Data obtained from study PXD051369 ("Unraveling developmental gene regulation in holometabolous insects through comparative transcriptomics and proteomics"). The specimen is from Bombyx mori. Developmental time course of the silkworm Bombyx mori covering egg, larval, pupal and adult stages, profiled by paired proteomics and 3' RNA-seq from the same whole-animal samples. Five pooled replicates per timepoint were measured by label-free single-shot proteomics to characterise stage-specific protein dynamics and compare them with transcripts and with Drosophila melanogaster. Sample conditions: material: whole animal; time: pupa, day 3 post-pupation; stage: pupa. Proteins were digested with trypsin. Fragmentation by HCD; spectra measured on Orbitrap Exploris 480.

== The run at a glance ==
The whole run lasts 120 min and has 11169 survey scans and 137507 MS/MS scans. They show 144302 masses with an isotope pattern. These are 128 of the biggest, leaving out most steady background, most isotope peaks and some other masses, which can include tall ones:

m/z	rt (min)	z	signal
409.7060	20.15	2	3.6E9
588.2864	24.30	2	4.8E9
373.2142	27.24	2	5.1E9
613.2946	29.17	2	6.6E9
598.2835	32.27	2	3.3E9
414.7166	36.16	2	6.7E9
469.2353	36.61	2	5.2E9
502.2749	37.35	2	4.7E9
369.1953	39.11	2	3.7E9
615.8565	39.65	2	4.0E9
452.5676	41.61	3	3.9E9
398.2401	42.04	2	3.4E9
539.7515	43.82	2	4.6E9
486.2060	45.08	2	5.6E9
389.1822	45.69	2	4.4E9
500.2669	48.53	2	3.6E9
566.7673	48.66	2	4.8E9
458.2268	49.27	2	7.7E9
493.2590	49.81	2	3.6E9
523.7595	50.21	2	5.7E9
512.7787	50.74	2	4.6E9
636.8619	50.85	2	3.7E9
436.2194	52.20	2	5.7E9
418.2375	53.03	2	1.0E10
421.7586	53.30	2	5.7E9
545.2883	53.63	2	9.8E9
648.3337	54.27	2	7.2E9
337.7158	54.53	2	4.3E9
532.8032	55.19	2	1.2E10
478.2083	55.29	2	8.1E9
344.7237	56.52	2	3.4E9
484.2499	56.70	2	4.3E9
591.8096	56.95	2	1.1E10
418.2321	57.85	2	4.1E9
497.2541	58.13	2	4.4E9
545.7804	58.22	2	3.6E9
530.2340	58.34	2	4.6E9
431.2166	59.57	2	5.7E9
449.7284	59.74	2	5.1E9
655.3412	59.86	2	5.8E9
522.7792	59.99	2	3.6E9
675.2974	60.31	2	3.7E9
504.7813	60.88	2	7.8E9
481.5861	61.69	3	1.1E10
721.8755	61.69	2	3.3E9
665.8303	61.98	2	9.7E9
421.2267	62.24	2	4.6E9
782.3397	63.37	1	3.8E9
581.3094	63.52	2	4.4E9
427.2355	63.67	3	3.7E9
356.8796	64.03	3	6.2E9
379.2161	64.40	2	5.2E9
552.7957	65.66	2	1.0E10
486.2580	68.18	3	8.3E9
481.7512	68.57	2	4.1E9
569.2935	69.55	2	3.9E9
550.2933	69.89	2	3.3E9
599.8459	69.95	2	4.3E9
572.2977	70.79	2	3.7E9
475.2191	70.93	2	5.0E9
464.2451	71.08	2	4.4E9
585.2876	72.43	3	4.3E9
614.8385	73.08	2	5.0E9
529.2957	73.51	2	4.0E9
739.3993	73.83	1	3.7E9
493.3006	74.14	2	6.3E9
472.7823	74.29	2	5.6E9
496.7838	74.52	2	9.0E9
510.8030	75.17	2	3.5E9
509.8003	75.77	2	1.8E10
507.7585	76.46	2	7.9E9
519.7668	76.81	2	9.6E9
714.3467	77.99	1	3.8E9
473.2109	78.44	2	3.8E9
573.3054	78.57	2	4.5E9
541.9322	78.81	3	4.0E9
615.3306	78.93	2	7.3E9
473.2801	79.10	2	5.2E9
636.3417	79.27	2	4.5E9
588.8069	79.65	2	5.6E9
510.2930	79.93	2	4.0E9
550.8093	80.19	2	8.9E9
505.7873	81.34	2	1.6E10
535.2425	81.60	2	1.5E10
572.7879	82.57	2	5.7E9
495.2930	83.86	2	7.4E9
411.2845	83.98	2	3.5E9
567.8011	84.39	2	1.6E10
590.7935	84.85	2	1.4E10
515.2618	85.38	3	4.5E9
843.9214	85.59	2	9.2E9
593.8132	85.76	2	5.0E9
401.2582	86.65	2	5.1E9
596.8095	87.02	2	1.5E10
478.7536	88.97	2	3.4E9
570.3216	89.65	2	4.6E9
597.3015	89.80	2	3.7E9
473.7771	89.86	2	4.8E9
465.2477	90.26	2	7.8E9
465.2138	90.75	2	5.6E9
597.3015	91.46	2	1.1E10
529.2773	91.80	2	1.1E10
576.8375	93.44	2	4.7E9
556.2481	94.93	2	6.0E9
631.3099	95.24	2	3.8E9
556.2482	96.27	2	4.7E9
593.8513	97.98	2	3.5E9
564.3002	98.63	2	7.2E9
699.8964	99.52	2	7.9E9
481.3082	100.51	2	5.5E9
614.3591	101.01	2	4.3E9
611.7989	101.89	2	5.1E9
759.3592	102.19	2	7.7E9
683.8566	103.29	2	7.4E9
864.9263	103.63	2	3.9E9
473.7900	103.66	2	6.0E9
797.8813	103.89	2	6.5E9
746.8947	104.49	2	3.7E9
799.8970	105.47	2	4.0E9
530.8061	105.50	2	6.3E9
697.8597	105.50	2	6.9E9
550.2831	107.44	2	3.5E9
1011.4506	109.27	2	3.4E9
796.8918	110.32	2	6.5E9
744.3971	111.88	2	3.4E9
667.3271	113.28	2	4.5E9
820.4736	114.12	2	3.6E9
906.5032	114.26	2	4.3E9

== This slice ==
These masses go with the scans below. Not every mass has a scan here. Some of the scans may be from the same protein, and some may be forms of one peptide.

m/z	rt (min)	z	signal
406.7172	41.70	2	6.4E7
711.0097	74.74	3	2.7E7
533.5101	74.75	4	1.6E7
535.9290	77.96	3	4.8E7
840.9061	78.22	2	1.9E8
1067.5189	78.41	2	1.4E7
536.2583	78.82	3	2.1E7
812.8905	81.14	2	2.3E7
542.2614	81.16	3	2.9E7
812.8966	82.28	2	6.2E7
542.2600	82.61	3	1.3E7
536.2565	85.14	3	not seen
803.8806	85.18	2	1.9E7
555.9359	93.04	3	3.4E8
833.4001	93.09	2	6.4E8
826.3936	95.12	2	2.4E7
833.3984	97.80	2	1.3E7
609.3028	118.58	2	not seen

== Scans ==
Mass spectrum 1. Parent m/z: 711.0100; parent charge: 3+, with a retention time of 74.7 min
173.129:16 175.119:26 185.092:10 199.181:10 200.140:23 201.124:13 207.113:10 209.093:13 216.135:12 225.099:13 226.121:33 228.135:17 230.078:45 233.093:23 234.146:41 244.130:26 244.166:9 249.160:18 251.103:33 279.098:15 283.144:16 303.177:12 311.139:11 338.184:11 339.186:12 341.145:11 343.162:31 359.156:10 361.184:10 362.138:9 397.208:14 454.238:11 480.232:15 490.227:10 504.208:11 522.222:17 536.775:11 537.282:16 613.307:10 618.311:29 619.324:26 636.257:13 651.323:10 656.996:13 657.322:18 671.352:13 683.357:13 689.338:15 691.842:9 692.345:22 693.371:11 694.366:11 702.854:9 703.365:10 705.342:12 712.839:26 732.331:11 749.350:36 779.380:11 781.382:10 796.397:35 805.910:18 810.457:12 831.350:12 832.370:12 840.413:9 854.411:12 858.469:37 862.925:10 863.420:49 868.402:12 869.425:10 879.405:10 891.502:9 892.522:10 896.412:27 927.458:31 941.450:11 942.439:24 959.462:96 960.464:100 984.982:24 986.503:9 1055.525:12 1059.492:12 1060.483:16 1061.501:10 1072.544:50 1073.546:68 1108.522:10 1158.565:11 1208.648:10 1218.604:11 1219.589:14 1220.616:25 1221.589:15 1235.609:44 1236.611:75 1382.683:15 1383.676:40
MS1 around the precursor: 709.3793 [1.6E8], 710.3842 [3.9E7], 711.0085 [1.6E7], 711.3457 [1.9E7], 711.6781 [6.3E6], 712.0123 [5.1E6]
First choice: YDKDNLFYIYNREYSK
Probability: 0.99
Competing matches: n/a
From: 30K protein 2 (101735447, E5EVW2)
Fragment annotation:
234.146,y2+
397.208,y3+
796.397,y6+
959.462,y7+
480.232,y7++
1072.544,y8+
536.775,y8++
1235.609,y9+
618.311,y9++
1382.683,y10+
691.842,y10++
862.925,y13++
279.098,b2+
522.222,b4+
636.257,b5+
749.350,b6+
896.412,b7+
1059.492,b8+
216.135,y2-H2O+
779.380,y6-NH3+
941.450,y7-H2O+
942.439,y7-NH3+
1055.525,y8-NH3+
854.411,y13-NH3++
504.208,b4-H2O+
732.331,b6-NH3+
879.405,b7-NH3+
251.103,a2+
705.342,parent-NH3+++
343.162,int(DNL)
359.156,int(DKD)
490.227,int(DNLF)
960.464,y7+ isotope

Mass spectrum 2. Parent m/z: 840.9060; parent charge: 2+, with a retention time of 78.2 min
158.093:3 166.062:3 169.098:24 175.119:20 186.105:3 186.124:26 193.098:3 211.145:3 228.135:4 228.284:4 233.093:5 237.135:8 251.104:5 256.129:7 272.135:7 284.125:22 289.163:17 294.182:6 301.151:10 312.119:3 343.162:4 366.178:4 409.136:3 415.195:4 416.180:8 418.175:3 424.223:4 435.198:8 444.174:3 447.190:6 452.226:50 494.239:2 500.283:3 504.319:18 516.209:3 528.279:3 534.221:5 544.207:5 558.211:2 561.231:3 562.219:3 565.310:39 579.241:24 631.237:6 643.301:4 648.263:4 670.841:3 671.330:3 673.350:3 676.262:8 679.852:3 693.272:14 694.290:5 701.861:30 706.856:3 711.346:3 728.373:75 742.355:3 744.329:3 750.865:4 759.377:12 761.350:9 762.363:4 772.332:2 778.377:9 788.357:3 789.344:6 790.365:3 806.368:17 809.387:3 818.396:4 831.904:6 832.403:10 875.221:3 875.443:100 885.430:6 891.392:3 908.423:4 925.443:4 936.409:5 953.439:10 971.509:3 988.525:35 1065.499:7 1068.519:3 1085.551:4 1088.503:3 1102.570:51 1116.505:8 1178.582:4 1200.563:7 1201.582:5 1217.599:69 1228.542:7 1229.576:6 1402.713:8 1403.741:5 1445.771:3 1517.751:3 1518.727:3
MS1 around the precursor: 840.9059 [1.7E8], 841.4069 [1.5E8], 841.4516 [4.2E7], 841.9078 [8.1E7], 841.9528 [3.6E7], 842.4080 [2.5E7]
First choice: YDK(cam)DNLFYIYNR
Probability: 0.75
Competing matches: n/a
From: 30K protein 2 (101735447, E5EVW2), if the peptide is right
Fragment annotation:
175.119,y1+
289.163,y2+
452.226,y3+
565.310,y4+
728.373,y5+
875.443,y6+
988.525,y7+
1102.570,y8+
1217.599,y9+
1402.713,y10+
701.861,y10++
1517.751,y11+
759.377,y11++
579.241,b4+
806.368,b6+
953.439,b7+
1116.505,b8+
1229.576,b9+
158.093,y1-NH3+
272.135,y2-NH3+
435.198,y3-NH3+
711.346,y5-NH3+
971.509,y7-NH3+
1085.551,y8-NH3+
1200.563,y9-NH3+
750.865,y11-NH3++
447.190,b3-NH3+
561.231,b4-H2O+
562.219,b4-NH3+
676.262,b5-NH3+
788.357,b6-H2O+
789.344,b6-NH3+
936.409,b7-NH3+
251.104,a2+
778.377,a6+
925.443,a7+
1088.503,a8+
831.904,parent-H2O++
228.135,int(NL)
301.151,int(DK(cam))
343.162,int(DNL)
415.195,int(K(cam)DN)
416.180,int(DK(cam)D)
424.223,int(LFY)
528.279,int(K(cam)DNL)
832.403,parent-H2O++ isotope

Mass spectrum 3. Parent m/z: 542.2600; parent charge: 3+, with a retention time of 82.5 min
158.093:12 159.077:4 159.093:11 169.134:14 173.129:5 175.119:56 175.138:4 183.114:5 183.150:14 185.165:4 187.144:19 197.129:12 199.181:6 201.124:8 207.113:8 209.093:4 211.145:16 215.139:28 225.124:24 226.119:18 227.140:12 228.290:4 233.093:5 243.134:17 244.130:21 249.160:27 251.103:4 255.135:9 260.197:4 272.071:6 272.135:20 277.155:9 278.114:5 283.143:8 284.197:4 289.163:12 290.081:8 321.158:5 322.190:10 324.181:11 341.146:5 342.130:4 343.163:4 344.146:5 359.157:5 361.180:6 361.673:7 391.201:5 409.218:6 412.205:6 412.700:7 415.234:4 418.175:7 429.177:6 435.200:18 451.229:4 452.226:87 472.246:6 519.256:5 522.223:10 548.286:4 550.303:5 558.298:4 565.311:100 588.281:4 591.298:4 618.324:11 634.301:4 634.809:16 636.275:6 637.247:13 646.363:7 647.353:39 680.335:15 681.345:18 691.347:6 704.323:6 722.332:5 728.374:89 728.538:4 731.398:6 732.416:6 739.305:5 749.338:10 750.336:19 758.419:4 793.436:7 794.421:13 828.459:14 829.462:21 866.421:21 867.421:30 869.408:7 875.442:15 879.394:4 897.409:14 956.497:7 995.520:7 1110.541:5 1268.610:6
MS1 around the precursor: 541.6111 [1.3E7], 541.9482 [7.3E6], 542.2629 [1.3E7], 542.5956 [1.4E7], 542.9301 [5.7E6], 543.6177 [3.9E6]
First choice: YDKDN(deam)LFYIYNR
Probability: 0.98
Competing matches: n/a
From: 30K protein 2 (101735447, E5EVW2)
Fragment annotation:
175.119,y1+
289.163,y2+
452.226,y3+
565.311,y4+
728.374,y5+
875.442,y6+
522.223,b4+
637.247,b5+
750.336,b6+
897.409,b7+
158.093,y1-NH3+
272.135,y2-NH3+
435.200,y3-NH3+
548.286,y4-NH3+
879.394,b7-H2O+
251.103,a2+
869.408,a7+
344.146,int(DN(deam)L)
359.157,int(DKD)
391.201,int(IYN)

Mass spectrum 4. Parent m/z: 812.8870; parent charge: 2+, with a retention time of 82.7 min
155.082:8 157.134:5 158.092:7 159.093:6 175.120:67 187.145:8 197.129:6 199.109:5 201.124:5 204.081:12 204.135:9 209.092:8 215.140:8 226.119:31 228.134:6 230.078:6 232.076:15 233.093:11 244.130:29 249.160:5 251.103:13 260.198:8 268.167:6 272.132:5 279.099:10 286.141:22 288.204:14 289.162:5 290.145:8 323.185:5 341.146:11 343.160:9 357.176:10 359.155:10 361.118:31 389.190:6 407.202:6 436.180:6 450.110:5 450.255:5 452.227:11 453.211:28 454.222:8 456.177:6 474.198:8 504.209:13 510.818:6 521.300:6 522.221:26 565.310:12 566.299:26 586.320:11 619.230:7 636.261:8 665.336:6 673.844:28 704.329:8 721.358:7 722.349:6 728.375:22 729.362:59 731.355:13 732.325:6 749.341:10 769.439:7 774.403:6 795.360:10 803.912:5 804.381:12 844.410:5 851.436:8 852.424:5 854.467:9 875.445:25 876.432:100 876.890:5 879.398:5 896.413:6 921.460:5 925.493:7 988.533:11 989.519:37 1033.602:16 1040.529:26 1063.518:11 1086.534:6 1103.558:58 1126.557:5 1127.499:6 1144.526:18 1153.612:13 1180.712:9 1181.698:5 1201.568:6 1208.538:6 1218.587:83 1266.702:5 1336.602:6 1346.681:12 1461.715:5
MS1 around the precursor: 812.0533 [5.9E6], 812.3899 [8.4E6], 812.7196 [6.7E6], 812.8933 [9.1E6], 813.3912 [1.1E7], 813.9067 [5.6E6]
Against scan 1, the neutral mass is about 506.25 Da lighter. Shared peaks include that scan's b2+, b4+, b5+, b6+ and b7+. Moved by the same mass: that scan's y6+ to 290.145 (y2+ here), y7+ to 453.211 (y3+ here), y8+ to 566.299 (y4+ here), y9+ to 729.362 (y5+ here), y10+ to 876.432 (y6+ here).
First choice: YDKDNLFYIYN(deam)R
Probability: 0.95
Competing matches: n/a
From: 30K protein 2 (101735447, E5EVW2)
Fragment annotation:
175.120,y1+
290.145,y2+
453.211,y3+
566.299,y4+
729.362,y5+
876.432,y6+
989.519,y7+
1103.558,y8+
1218.587,y9+
1346.681,y10+
673.844,y10++
1461.715,y11+
731.355,y11++
279.099,b2+
522.221,b4+
636.261,b5+
749.341,b6+
896.413,b7+
158.092,y1-NH3+
436.180,y3-NH3+
1086.534,y8-NH3+
1201.568,y9-NH3+
665.336,y10-NH3++
722.349,y11-H2O++
504.209,b4-H2O+
619.230,b5-NH3+
732.325,b6-NH3+
879.398,b7-NH3+
251.103,a2+
721.358,a6+
804.381,parent-NH3++
228.134,int(NL)
230.078,int(DN)
244.130,int(DK)
343.160,int(DNL)
359.155,int(DKD)

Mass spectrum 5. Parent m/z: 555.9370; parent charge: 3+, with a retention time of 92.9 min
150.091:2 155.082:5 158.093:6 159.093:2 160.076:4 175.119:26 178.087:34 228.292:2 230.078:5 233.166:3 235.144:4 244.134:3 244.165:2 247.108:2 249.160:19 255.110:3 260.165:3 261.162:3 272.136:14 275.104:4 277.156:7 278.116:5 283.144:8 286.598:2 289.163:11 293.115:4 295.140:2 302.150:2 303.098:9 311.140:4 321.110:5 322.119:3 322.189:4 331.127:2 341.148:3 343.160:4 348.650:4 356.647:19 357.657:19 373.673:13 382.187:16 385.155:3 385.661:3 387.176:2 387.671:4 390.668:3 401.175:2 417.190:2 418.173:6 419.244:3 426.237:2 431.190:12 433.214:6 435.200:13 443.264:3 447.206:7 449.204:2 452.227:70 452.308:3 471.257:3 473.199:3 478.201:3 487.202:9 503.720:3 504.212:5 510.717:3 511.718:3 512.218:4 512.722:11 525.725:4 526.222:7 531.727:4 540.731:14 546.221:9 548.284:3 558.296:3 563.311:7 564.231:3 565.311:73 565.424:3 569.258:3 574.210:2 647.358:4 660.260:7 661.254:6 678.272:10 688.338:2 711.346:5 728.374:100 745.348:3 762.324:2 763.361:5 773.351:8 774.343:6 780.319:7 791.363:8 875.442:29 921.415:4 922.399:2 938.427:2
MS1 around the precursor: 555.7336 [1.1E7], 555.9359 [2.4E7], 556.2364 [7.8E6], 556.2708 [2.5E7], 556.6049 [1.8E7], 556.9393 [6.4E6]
Compared with scan 3, this peptide measures about 41.03 Da heavier. Shared peaks include scan 3's y1+, y2+, y3+, y4+, y5+ and y6+. Shifted by that mass: that scan's b5+ to 678.272, b6+ to 791.363, b7+ to 938.427.
First choice: (ac)-YDKDNLFYIYNR
Probability: 0.90
Competing matches: n/a
From: 30K protein 2 (101735447, E5EVW2)
Fragment annotation:
175.119,y1+
289.163,y2+
452.227,y3+
565.311,y4+
728.374,y5+
875.442,y6+
321.110,b2+
449.204,b3+
564.231,b4+
678.272,b5+
791.363,b6+
938.427,b7+
158.093,y1-NH3+
272.136,y2-NH3+
435.200,y3-NH3+
548.284,y4-NH3+
711.346,y5-NH3+
303.098,b2-H2O+
431.190,b3-H2O+
546.221,b4-H2O+
660.260,b5-H2O+
661.254,b5-NH3+
331.127,b5-NH3++
773.351,b6-H2O+
387.176,b6-H2O++
387.671,b6-NH3++
178.087,a1+
293.115,a2+
763.361,a6+
230.078,int(DN)
233.166,int(LF-CO)
249.160,int(YI-CO)
261.162,int(LF)
277.156,int(YI)
278.116,int(YN)
283.144,int(FY-CO)
311.140,int(FY)
343.160,int(DNL)
471.257,int(KDNL)
473.199,int(DKDN)

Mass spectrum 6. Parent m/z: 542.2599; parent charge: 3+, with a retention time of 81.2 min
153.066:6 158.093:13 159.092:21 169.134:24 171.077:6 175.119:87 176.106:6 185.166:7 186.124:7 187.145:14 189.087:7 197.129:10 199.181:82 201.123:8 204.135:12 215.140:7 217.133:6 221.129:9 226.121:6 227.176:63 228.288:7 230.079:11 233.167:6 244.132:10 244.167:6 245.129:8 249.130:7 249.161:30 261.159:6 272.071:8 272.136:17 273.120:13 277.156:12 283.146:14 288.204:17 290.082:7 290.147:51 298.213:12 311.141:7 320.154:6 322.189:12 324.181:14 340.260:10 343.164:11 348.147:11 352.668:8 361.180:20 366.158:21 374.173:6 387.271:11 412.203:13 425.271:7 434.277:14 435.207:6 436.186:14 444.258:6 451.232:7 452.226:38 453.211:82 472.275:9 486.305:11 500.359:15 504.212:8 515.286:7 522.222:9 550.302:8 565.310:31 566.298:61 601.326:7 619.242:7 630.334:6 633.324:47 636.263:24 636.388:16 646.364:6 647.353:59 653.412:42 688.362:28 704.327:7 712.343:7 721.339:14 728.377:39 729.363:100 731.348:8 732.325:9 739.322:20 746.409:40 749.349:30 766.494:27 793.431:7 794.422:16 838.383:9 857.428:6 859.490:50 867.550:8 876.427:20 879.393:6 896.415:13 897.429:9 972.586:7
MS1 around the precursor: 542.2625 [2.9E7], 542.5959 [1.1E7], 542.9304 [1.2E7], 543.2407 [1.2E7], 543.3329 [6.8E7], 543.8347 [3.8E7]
The same neutral mass as scan 4, in a different charge state, but 2 min earlier. Recurring here: scan 4's b6+, b7+, y1+, y2+, y3+, y4+, y5+ and y6+.
First choice: YDKDNLFYIYN(deam)R
Probability: 0.99
Competing matches: n/a
From: 30K protein 2 (101735447, E5EVW2)
Fragment annotation:
175.119,y1+
290.147,y2+
453.211,y3+
566.298,y4+
729.363,y5+
876.427,y6+
522.222,b4+
636.263,b5+
749.349,b6+
896.415,b7+
158.093,y1-NH3+
272.136,y2-H2O+
273.120,y2-NH3+
436.186,y3-NH3+
504.212,b4-H2O+
619.242,b5-NH3+
732.325,b6-NH3+
879.393,b7-NH3+
343.164,int(DNL)

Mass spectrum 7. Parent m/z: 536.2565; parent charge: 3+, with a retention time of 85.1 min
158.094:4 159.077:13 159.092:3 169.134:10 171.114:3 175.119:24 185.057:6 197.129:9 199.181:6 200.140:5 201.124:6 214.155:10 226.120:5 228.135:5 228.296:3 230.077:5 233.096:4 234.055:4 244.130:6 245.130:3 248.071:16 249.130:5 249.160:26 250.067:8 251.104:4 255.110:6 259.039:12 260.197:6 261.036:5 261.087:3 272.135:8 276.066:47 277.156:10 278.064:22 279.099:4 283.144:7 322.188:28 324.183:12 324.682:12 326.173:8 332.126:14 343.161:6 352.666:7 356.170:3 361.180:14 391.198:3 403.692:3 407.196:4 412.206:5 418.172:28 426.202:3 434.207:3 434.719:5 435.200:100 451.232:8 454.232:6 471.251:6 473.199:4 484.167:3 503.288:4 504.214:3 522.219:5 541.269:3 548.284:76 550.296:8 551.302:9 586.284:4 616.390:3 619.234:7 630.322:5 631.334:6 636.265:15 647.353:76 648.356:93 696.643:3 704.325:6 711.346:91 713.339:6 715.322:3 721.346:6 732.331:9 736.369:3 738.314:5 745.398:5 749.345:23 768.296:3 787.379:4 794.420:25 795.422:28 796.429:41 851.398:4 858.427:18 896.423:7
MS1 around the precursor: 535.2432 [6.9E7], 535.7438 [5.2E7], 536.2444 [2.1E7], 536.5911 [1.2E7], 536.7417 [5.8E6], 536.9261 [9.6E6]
Relative to scan 6, the neutral mass is about 18.01 Da lighter. The peaks in common include scan 6's b4+, b5+, b6+, b7+ and y1+. Shifted by that mass: scan 6's y2+ to 272.135, y3+ to 435.200, y4+ to 548.284, y5+ to 711.346, y6+ to 858.427.
First choice: YDKDNLFYIYN(-nh3)R
Probability: 0.75
Competing matches: n/a
From: 30K protein 2 (101735447, E5EVW2), if the peptide is right
Fragment annotation:
175.119,y1+
272.135,y2+
435.200,y3+
548.284,y4+
711.346,y5+
356.170,y5++
858.427,y6+
279.099,b2+
407.196,b3+
522.219,b4+
636.265,b5+
749.345,b6+
896.423,b7+
158.094,y1-NH3+
255.110,y2-NH3+
418.172,y3-NH3+
713.339,y11-H2O++
261.087,b2-H2O+
504.214,b4-H2O+
619.234,b5-NH3+
732.331,b6-NH3+
251.104,a2+
343.161,int(DNL)
473.199,int(DKDN)

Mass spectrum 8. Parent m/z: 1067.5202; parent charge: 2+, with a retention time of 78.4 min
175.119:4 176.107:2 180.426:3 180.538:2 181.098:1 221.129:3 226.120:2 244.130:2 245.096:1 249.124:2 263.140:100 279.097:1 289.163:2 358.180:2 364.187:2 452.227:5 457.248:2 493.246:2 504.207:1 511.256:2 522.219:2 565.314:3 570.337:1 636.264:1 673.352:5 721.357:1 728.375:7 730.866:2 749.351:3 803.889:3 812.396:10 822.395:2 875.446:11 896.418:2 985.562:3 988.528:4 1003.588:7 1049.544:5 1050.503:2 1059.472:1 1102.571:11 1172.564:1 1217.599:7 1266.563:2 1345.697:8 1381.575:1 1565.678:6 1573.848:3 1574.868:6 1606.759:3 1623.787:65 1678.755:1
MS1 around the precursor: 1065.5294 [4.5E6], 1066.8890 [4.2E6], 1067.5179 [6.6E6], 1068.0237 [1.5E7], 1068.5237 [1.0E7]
First choice: YDKDNLFYIYNREYSK via the M+3 peak
Probability: 0.80
Competing matches: n/a
From: 30K protein 2 (101735447, E5EVW2), if the peptide is right
Fragment annotation:
279.097,b2+
522.219,b4+
636.264,b5+
749.351,b6+
896.418,b7+
1059.472,b8+
1172.564,b9+
1217.599,y9-H2O+
504.207,b4-H2O+
721.357,a6+

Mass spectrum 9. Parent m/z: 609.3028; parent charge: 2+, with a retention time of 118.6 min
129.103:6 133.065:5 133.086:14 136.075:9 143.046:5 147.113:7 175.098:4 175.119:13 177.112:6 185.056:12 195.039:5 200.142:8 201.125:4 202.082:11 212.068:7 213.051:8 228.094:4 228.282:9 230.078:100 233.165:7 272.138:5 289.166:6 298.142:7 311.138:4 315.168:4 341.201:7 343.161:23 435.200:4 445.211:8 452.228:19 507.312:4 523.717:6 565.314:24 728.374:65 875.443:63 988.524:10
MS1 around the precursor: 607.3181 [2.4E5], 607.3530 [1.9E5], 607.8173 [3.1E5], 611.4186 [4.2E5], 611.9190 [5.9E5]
Compared with scan 3, this peptide measures about 407.17 Da lighter. Recurring here: that scan's y1+, y2+, y3+, y4+, y5+ and y6+. Moved by the same mass: that scan's b5+ to 230.078 (b2+ here), b6+ to 343.161 (b3+ here).
First choice: DNLFYIYNR
Probability: 0.99
Competing matches: n/a
From: 30K protein 2 (101735447, E5EVW2)
Fragment annotation:
175.119,y1+
289.166,y2+
452.228,y3+
565.314,y4+
728.374,y5+
875.443,y6+
988.524,y7+
230.078,b2+
343.161,b3+
272.138,y2-NH3+
435.200,y3-NH3+
212.068,b2-H2O+
213.051,b2-NH3+
202.082,a2+
315.168,a3+
311.138,int(FY)
136.075,Imm-Y

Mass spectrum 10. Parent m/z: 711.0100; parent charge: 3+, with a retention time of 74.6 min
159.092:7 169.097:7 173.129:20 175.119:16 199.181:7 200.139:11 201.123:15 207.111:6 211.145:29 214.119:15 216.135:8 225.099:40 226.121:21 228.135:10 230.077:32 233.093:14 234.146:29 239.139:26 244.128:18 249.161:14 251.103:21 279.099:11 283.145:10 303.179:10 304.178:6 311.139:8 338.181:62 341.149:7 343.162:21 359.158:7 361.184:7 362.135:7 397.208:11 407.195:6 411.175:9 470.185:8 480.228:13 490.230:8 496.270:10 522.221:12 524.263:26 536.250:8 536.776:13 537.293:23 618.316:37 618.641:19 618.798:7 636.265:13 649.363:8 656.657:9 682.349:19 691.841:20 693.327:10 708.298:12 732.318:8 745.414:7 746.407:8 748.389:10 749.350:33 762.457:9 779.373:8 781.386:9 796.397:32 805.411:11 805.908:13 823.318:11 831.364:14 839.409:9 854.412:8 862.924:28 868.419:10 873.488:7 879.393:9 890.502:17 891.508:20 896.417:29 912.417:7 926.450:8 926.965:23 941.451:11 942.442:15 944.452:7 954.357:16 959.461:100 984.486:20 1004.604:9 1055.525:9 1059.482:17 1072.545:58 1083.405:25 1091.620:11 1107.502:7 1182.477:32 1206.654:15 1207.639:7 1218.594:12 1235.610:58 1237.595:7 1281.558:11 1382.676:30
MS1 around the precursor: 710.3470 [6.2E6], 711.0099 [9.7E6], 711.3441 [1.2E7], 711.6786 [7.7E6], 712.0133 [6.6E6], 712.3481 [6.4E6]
The same precursor as scan 1 and at about the same time. Recurring here: that scan's y7++, y8+, y8++, y9+, y9++, y10+, y10++ and y13++.
First choice: YDKDNLFYIYNREYSK
Probability: 0.99
Competing matches: n/a
From: 30K protein 2 (101735447, E5EVW2)
Fragment annotation:
234.146,y2+
397.208,y3+
682.349,y5+
796.397,y6+
959.461,y7+
480.228,y7++
1072.545,y8+
536.776,y8++
1235.610,y9+
618.316,y9++
1382.676,y10+
691.841,y10++
748.389,y11++
805.411,y12++
862.924,y13++
926.965,y14++
984.486,y15++
656.657,y15+++
279.099,b2+
407.195,b3+
522.221,b4+
636.265,b5+
749.350,b6+
896.417,b7+
1059.482,b8+
216.135,y2-H2O+
779.373,y6-NH3+
941.451,y7-H2O+
942.442,y7-NH3+
1055.525,y8-NH3+
1218.594,y9-NH3+
854.412,y13-NH3++
732.318,b6-NH3+
879.393,b7-NH3+
251.103,a2+
868.419,a7+
200.139,int(NL-CO)
228.135,int(NL)
230.077,int(DN)
244.128,int(DK)
283.145,int(FY-CO)
311.139,int(FY)
343.162,int(DNL)
359.158,int(DKD)
490.230,int(DNLF)
536.250,int(REYS)
805.908,y12++ isotope

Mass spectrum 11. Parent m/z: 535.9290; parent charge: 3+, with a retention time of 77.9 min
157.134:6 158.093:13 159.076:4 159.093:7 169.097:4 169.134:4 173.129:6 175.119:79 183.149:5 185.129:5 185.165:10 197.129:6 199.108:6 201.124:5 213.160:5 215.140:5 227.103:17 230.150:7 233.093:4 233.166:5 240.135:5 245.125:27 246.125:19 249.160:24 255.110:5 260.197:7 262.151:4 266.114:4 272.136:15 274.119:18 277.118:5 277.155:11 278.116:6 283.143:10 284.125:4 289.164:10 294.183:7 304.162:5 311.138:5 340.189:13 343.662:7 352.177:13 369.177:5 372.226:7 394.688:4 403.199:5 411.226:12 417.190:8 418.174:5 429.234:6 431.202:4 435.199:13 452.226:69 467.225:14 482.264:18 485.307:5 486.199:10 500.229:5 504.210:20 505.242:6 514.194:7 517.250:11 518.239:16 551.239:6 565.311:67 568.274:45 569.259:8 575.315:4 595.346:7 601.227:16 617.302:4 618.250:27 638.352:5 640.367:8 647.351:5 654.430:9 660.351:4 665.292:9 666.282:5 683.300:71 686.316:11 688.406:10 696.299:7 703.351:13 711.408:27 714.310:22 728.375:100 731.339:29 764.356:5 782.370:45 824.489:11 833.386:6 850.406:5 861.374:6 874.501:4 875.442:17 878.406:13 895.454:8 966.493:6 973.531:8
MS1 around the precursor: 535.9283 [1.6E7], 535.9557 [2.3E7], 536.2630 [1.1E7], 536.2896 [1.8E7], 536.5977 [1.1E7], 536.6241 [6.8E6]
First choice: YD(-h2o)KDNLFYIYNR
Probability: 0.45
Competing matches: YDKD(-h2o)NLFYIYNR 0.45
Positional isomers that this scan does not fully resolve.
From: 30K protein 2 (101735447, E5EVW2)
Fragment annotation (top candidate):
175.119,y1+
289.164,y2+
452.226,y3+
565.311,y4+
728.375,y5+
875.442,y6+
504.210,b4+
618.250,b5+
731.339,b6+
878.406,b7+
158.093,y1-NH3+
272.136,y2-NH3+
435.199,y3-NH3+
486.199,b4-H2O+
601.227,b5-NH3+
714.310,b6-NH3+
861.374,b7-NH3+
233.093,a2+
850.406,a7+
249.160,int(YI-CO)
277.155,int(YI)
278.116,int(YN)
283.143,int(FY-CO)
311.138,int(FY)

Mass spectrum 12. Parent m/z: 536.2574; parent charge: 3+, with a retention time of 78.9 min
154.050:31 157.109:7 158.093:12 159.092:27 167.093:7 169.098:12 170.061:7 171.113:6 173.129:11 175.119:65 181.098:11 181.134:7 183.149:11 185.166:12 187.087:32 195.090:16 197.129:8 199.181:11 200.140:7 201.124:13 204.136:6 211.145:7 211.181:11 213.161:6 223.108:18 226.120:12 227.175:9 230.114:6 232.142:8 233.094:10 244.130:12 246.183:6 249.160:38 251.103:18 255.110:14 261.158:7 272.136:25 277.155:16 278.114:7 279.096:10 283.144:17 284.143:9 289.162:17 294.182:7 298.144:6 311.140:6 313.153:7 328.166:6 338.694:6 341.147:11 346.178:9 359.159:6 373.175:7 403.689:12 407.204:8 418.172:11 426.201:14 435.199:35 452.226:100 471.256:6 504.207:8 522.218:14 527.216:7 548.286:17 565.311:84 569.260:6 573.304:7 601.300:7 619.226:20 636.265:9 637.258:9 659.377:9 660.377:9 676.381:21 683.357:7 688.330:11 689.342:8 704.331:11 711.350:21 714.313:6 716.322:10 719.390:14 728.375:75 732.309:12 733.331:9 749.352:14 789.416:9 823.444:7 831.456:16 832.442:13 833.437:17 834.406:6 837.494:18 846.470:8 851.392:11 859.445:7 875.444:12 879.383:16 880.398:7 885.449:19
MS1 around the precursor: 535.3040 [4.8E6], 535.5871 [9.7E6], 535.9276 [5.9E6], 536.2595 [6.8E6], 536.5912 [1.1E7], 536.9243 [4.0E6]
Against scan 3, the neutral mass is about 18.01 Da lighter. The peaks in common include that scan's b4+, y1+, y2+, y3+, y4+, y5+ and y6+. Shifted by that mass: that scan's b7+ to 879.383.
First choice: YDKDN(-nh3)LFYIYNR
Probability: 0.70
Competing matches: n/a
From: 30K protein 2 (101735447, E5EVW2), if the peptide is right
Fragment annotation:
175.119,y1+
289.162,y2+
452.226,y3+
565.311,y4+
728.375,y5+
875.444,y6+
279.096,b2+
522.218,b4+
879.383,b7+
157.109,y1-H2O+
158.093,y1-NH3+
272.136,y2-NH3+
435.199,y3-NH3+
548.286,y4-NH3+
711.350,y5-NH3+
504.207,b4-H2O+
714.313,b6-H2O+
569.260,b9-H2O++
251.103,a2+
851.392,a7+
341.147,int(KDN(-nh3))
359.159,int(DKD)

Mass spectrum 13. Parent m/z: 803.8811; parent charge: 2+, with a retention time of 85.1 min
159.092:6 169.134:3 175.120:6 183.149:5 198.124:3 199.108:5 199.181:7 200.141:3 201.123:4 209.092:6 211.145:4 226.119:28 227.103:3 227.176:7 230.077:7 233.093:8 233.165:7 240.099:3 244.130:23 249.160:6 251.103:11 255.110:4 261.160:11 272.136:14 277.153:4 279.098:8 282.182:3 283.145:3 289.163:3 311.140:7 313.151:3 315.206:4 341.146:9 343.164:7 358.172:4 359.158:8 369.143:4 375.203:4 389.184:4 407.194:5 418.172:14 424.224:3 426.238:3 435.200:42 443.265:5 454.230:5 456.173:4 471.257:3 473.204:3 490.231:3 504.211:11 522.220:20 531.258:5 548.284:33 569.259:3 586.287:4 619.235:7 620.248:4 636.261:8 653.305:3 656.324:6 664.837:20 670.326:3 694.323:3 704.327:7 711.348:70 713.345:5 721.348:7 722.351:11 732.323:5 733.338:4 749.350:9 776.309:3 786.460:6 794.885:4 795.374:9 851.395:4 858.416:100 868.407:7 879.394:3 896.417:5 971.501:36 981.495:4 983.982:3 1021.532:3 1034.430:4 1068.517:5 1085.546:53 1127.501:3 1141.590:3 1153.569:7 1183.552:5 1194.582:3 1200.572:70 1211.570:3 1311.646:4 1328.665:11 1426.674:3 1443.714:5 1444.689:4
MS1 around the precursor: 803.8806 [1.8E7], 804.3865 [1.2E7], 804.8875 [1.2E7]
Compared with scan 6, this peptide measures about 18.01 Da lighter. The peaks in common include scan 6's b4+, b5+, b6+, b7+ and y1+. Shifted by that mass: that scan's y2+ to 272.136, y3+ to 435.200, y4+ to 548.284, y5+ to 711.348, y6+ to 858.416.
First choice: YDKDNLFYIYN(-nh3)R
Probability: 0.75
Competing matches: n/a
From: 30K protein 2 (101735447, E5EVW2), if the peptide is right
Fragment annotation:
175.120,y1+
272.136,y2+
435.200,y3+
548.284,y4+
711.348,y5+
858.416,y6+
971.501,y7+
1085.546,y8+
1200.572,y9+
1328.665,y10+
664.837,y10++
722.351,y11++
279.098,b2+
407.194,b3+
522.220,b4+
636.261,b5+
749.350,b6+
896.417,b7+
255.110,y2-NH3+
418.172,y3-NH3+
531.258,y4-NH3+
694.323,y5-NH3+
1068.517,y8-NH3+
1183.552,y9-NH3+
1311.646,y10-NH3+
656.324,y10-NH3++
1426.674,y11-NH3+
713.345,y11-H2O++
389.184,b3-H2O+
504.211,b4-H2O+
619.235,b5-NH3+
732.323,b6-NH3+
879.394,b7-NH3+
251.103,a2+
794.885,parent-H2O++
795.374,parent-NH3++
230.077,int(DN)
233.165,int(LF-CO)
244.130,int(DK)
249.160,int(YI-CO)
261.160,int(LF)
277.153,int(YI)
283.145,int(FY-CO)
311.140,int(FY)
343.164,int(DNL)
358.172,int(KDN)
359.158,int(DKD)
375.203,int(NLF)
424.224,int(LFY)
471.257,int(KDNL)
490.231,int(DNLF)

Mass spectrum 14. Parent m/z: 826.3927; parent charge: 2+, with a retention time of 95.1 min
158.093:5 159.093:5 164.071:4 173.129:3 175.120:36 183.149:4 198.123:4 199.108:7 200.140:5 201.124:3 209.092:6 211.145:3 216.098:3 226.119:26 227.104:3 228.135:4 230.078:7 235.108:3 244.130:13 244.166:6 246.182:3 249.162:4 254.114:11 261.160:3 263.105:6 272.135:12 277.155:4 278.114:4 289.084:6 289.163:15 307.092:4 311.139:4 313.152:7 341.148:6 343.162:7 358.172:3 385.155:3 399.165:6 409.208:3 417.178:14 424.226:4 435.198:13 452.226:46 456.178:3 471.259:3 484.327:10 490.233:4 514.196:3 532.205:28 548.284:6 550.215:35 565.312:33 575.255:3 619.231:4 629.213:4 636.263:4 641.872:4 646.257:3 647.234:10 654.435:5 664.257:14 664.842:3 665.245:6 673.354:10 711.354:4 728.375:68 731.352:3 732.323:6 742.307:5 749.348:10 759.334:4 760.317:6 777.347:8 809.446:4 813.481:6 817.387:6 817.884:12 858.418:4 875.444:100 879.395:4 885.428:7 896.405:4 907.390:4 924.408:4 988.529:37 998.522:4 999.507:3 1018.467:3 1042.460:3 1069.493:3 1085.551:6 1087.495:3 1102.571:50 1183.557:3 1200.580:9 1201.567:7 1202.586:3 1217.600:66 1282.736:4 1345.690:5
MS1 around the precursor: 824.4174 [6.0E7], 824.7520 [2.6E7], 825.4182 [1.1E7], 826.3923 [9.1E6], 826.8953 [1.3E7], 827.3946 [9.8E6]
Relative to scan 5, this peptide measures about 14.02 Da lighter. The peaks in common include scan 5's y1+, y2+, y3+, y4+, y5+ and y6+. Shifted by that mass: that scan's b2+ to 307.092, b4+ to 550.215, b5+ to 664.257, b6+ to 777.347, b7+ to 924.408.
First choice: (fo)-YDKDNLFYIYNR
Probability: 0.90
Competing matches: n/a
From: 30K protein 2 (101735447, E5EVW2)
Fragment annotation:
175.120,y1+
289.163,y2+
452.226,y3+
565.312,y4+
728.375,y5+
875.444,y6+
988.529,y7+
1102.571,y8+
1217.600,y9+
1345.690,y10+
673.354,y10++
307.092,b2+
550.215,b4+
664.257,b5+
777.347,b6+
924.408,b7+
158.093,y1-NH3+
272.135,y2-NH3+
435.198,y3-NH3+
548.284,y4-NH3+
711.354,y5-NH3+
858.418,y6-NH3+
1085.551,y8-NH3+
664.842,y10-NH3++
289.084,b2-H2O+
417.178,b3-H2O+
532.205,b4-H2O+
647.234,b5-NH3+
759.334,b6-H2O+
760.317,b6-NH3+
907.390,b7-NH3+
164.071,a1+
636.263,a5+
749.348,a6+
817.387,parent-H2O++
817.884,parent-NH3++
200.140,int(NL-CO)
228.135,int(NL)
230.078,int(DN)
244.130,int(DK)
249.162,int(YI-CO)
261.160,int(LF)
277.155,int(YI)
278.114,int(YN)
311.139,int(FY)
343.162,int(DNL)
358.172,int(KDN)
424.226,int(LFY)
471.259,int(KDNL)
490.233,int(DNLF)

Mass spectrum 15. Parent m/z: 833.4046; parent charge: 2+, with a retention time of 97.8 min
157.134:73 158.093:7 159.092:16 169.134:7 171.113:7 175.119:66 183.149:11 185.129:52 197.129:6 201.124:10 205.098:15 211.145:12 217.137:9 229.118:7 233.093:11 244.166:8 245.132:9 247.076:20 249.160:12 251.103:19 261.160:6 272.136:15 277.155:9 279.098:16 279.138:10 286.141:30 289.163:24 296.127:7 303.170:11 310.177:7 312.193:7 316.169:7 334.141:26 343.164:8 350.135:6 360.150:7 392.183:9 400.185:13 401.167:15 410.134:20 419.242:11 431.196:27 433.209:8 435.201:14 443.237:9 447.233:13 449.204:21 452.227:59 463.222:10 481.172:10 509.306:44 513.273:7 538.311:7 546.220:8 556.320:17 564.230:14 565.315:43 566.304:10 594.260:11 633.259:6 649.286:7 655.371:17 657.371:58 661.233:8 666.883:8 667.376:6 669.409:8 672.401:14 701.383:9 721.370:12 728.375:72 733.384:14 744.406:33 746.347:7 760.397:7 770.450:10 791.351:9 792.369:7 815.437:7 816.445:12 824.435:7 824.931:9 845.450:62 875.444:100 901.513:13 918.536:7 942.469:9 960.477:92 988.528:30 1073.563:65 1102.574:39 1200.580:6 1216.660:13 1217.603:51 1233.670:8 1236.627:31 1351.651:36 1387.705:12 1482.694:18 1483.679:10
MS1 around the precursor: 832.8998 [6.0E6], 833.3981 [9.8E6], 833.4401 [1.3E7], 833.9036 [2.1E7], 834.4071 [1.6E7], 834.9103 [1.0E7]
Same neutral mass as scan 5, in a different charge state, but 5 min later. A modification may sit on another residue here, which would move the fragments between the two sites. Shared peaks include scan 5's b3+, b4+, y1+, y2+, y3+, y4+, y5+ and y6+.
First choice: YDK(ac)DNLFYIYNR
Probability: 0.60
Competing matches: (ac)-YDKDNLFYIYNR 0.30
Positional isomers that this scan does not fully resolve.
From: 30K protein 2 (101735447, E5EVW2)
Fragment annotation (top candidate):
175.119,y1+
289.163,y2+
452.227,y3+
565.315,y4+
728.375,y5+
875.444,y6+
988.528,y7+
1102.574,y8+
1217.603,y9+
1387.705,y10+
279.098,b2+
449.204,b3+
564.230,b4+
746.347,b11++
158.093,y1-NH3+
272.136,y2-NH3+
435.201,y3-NH3+
1200.580,y9-NH3+
431.196,b3-H2O+
546.220,b4-H2O+
251.103,a2+
343.164,int(DNL)
400.185,int(K(ac)DN)
401.167,int(DK(ac)D)

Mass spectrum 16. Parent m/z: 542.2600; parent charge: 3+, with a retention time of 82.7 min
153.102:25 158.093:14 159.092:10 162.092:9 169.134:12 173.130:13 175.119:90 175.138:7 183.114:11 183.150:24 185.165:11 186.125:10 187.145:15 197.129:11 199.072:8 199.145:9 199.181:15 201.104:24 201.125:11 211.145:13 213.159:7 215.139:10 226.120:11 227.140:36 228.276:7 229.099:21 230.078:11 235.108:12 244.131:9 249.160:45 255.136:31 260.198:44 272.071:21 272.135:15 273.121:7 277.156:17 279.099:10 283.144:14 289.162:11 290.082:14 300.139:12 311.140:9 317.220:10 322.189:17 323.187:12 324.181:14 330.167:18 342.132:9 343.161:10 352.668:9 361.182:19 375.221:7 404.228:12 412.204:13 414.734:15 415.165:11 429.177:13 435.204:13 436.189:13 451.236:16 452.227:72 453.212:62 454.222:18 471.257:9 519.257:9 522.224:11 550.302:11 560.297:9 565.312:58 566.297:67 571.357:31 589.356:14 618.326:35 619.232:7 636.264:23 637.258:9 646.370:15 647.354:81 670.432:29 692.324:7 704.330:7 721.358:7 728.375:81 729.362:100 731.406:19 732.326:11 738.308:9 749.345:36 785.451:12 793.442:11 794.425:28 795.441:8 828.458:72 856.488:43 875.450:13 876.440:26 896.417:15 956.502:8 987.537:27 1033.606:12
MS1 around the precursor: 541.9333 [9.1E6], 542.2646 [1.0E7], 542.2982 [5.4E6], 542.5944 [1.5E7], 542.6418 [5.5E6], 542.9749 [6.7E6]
Same precursor as scan 6, but 2 min later. Shared peaks include that scan's b5+, b6+, b7+, y1+, y3+, y4+, y5+ and y6+.
First choice: YDKDNLFYIYN(deam)R
Probability: 0.85
Competing matches: n/a
From: 30K protein 2 (101735447, E5EVW2)
Fragment annotation:
175.119,y1+
453.212,y3+
566.297,y4+
729.362,y5+
876.440,y6+
279.099,b2+
522.224,b4+
636.264,b5+
749.345,b6+
896.417,b7+
158.093,y1-NH3+
272.135,y2-H2O+
273.121,y2-NH3+
435.204,y3-H2O+
436.189,y3-NH3+
619.232,b5-NH3+
732.326,b6-NH3+
721.358,a6+
343.161,int(DNL)
471.257,int(KDNL)

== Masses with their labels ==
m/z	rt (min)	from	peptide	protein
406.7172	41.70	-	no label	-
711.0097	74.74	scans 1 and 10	YDKDNLFYIYNREYSK	30K protein 2 (E5EVW2)
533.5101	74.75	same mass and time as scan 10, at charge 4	YDKDNLFYIYNREYSK	30K protein 2 (E5EVW2)
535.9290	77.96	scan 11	YD(-h2o)KDNLFYIYNR (site uncertain)	30K protein 2 (E5EVW2)
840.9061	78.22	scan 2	YDK(cam)DNLFYIYNR (uncertain)	30K protein 2 (E5EVW2), if the peptide is right
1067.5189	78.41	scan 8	YDKDNLFYIYNREYSK via the M+3 peak (uncertain)	30K protein 2 (E5EVW2), if the peptide is right
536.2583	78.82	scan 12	YDKDN(-nh3)LFYIYNR (uncertain)	30K protein 2 (E5EVW2), if the peptide is right
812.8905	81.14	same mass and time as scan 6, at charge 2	YDKDNLFYIYN(deam)R	30K protein 2 (E5EVW2)
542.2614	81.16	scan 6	YDKDNLFYIYN(deam)R	30K protein 2 (E5EVW2)
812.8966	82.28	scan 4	YDKDNLFYIYN(deam)R	30K protein 2 (E5EVW2)
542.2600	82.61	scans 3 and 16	YDKDN(deam)LFYIYNR	30K protein 2 (E5EVW2)
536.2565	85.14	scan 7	YDKDNLFYIYN(-nh3)R (uncertain)	30K protein 2 (E5EVW2), if the peptide is right
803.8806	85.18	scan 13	YDKDNLFYIYN(-nh3)R (uncertain)	30K protein 2 (E5EVW2), if the peptide is right
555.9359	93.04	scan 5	(ac)-YDKDNLFYIYNR	30K protein 2 (E5EVW2)
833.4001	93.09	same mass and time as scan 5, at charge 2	(ac)-YDKDNLFYIYNR	30K protein 2 (E5EVW2)
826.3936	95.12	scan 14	(fo)-YDKDNLFYIYNR	30K protein 2 (E5EVW2)
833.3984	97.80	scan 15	YDK(ac)DNLFYIYNR (site uncertain)	30K protein 2 (E5EVW2)
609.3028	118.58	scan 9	DNLFYIYNR	30K protein 2 (E5EVW2)

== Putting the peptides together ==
- Scans 1, 3, 4, 5, 6, 9, 10, 11, 14, 15 and 16: 3 peptides of 30K protein 2 (101735447, E5EVW2). These scans cover residues 204-219 of its 256 residues. Scans 2, 7, 8, 12 and 13 may belong here too.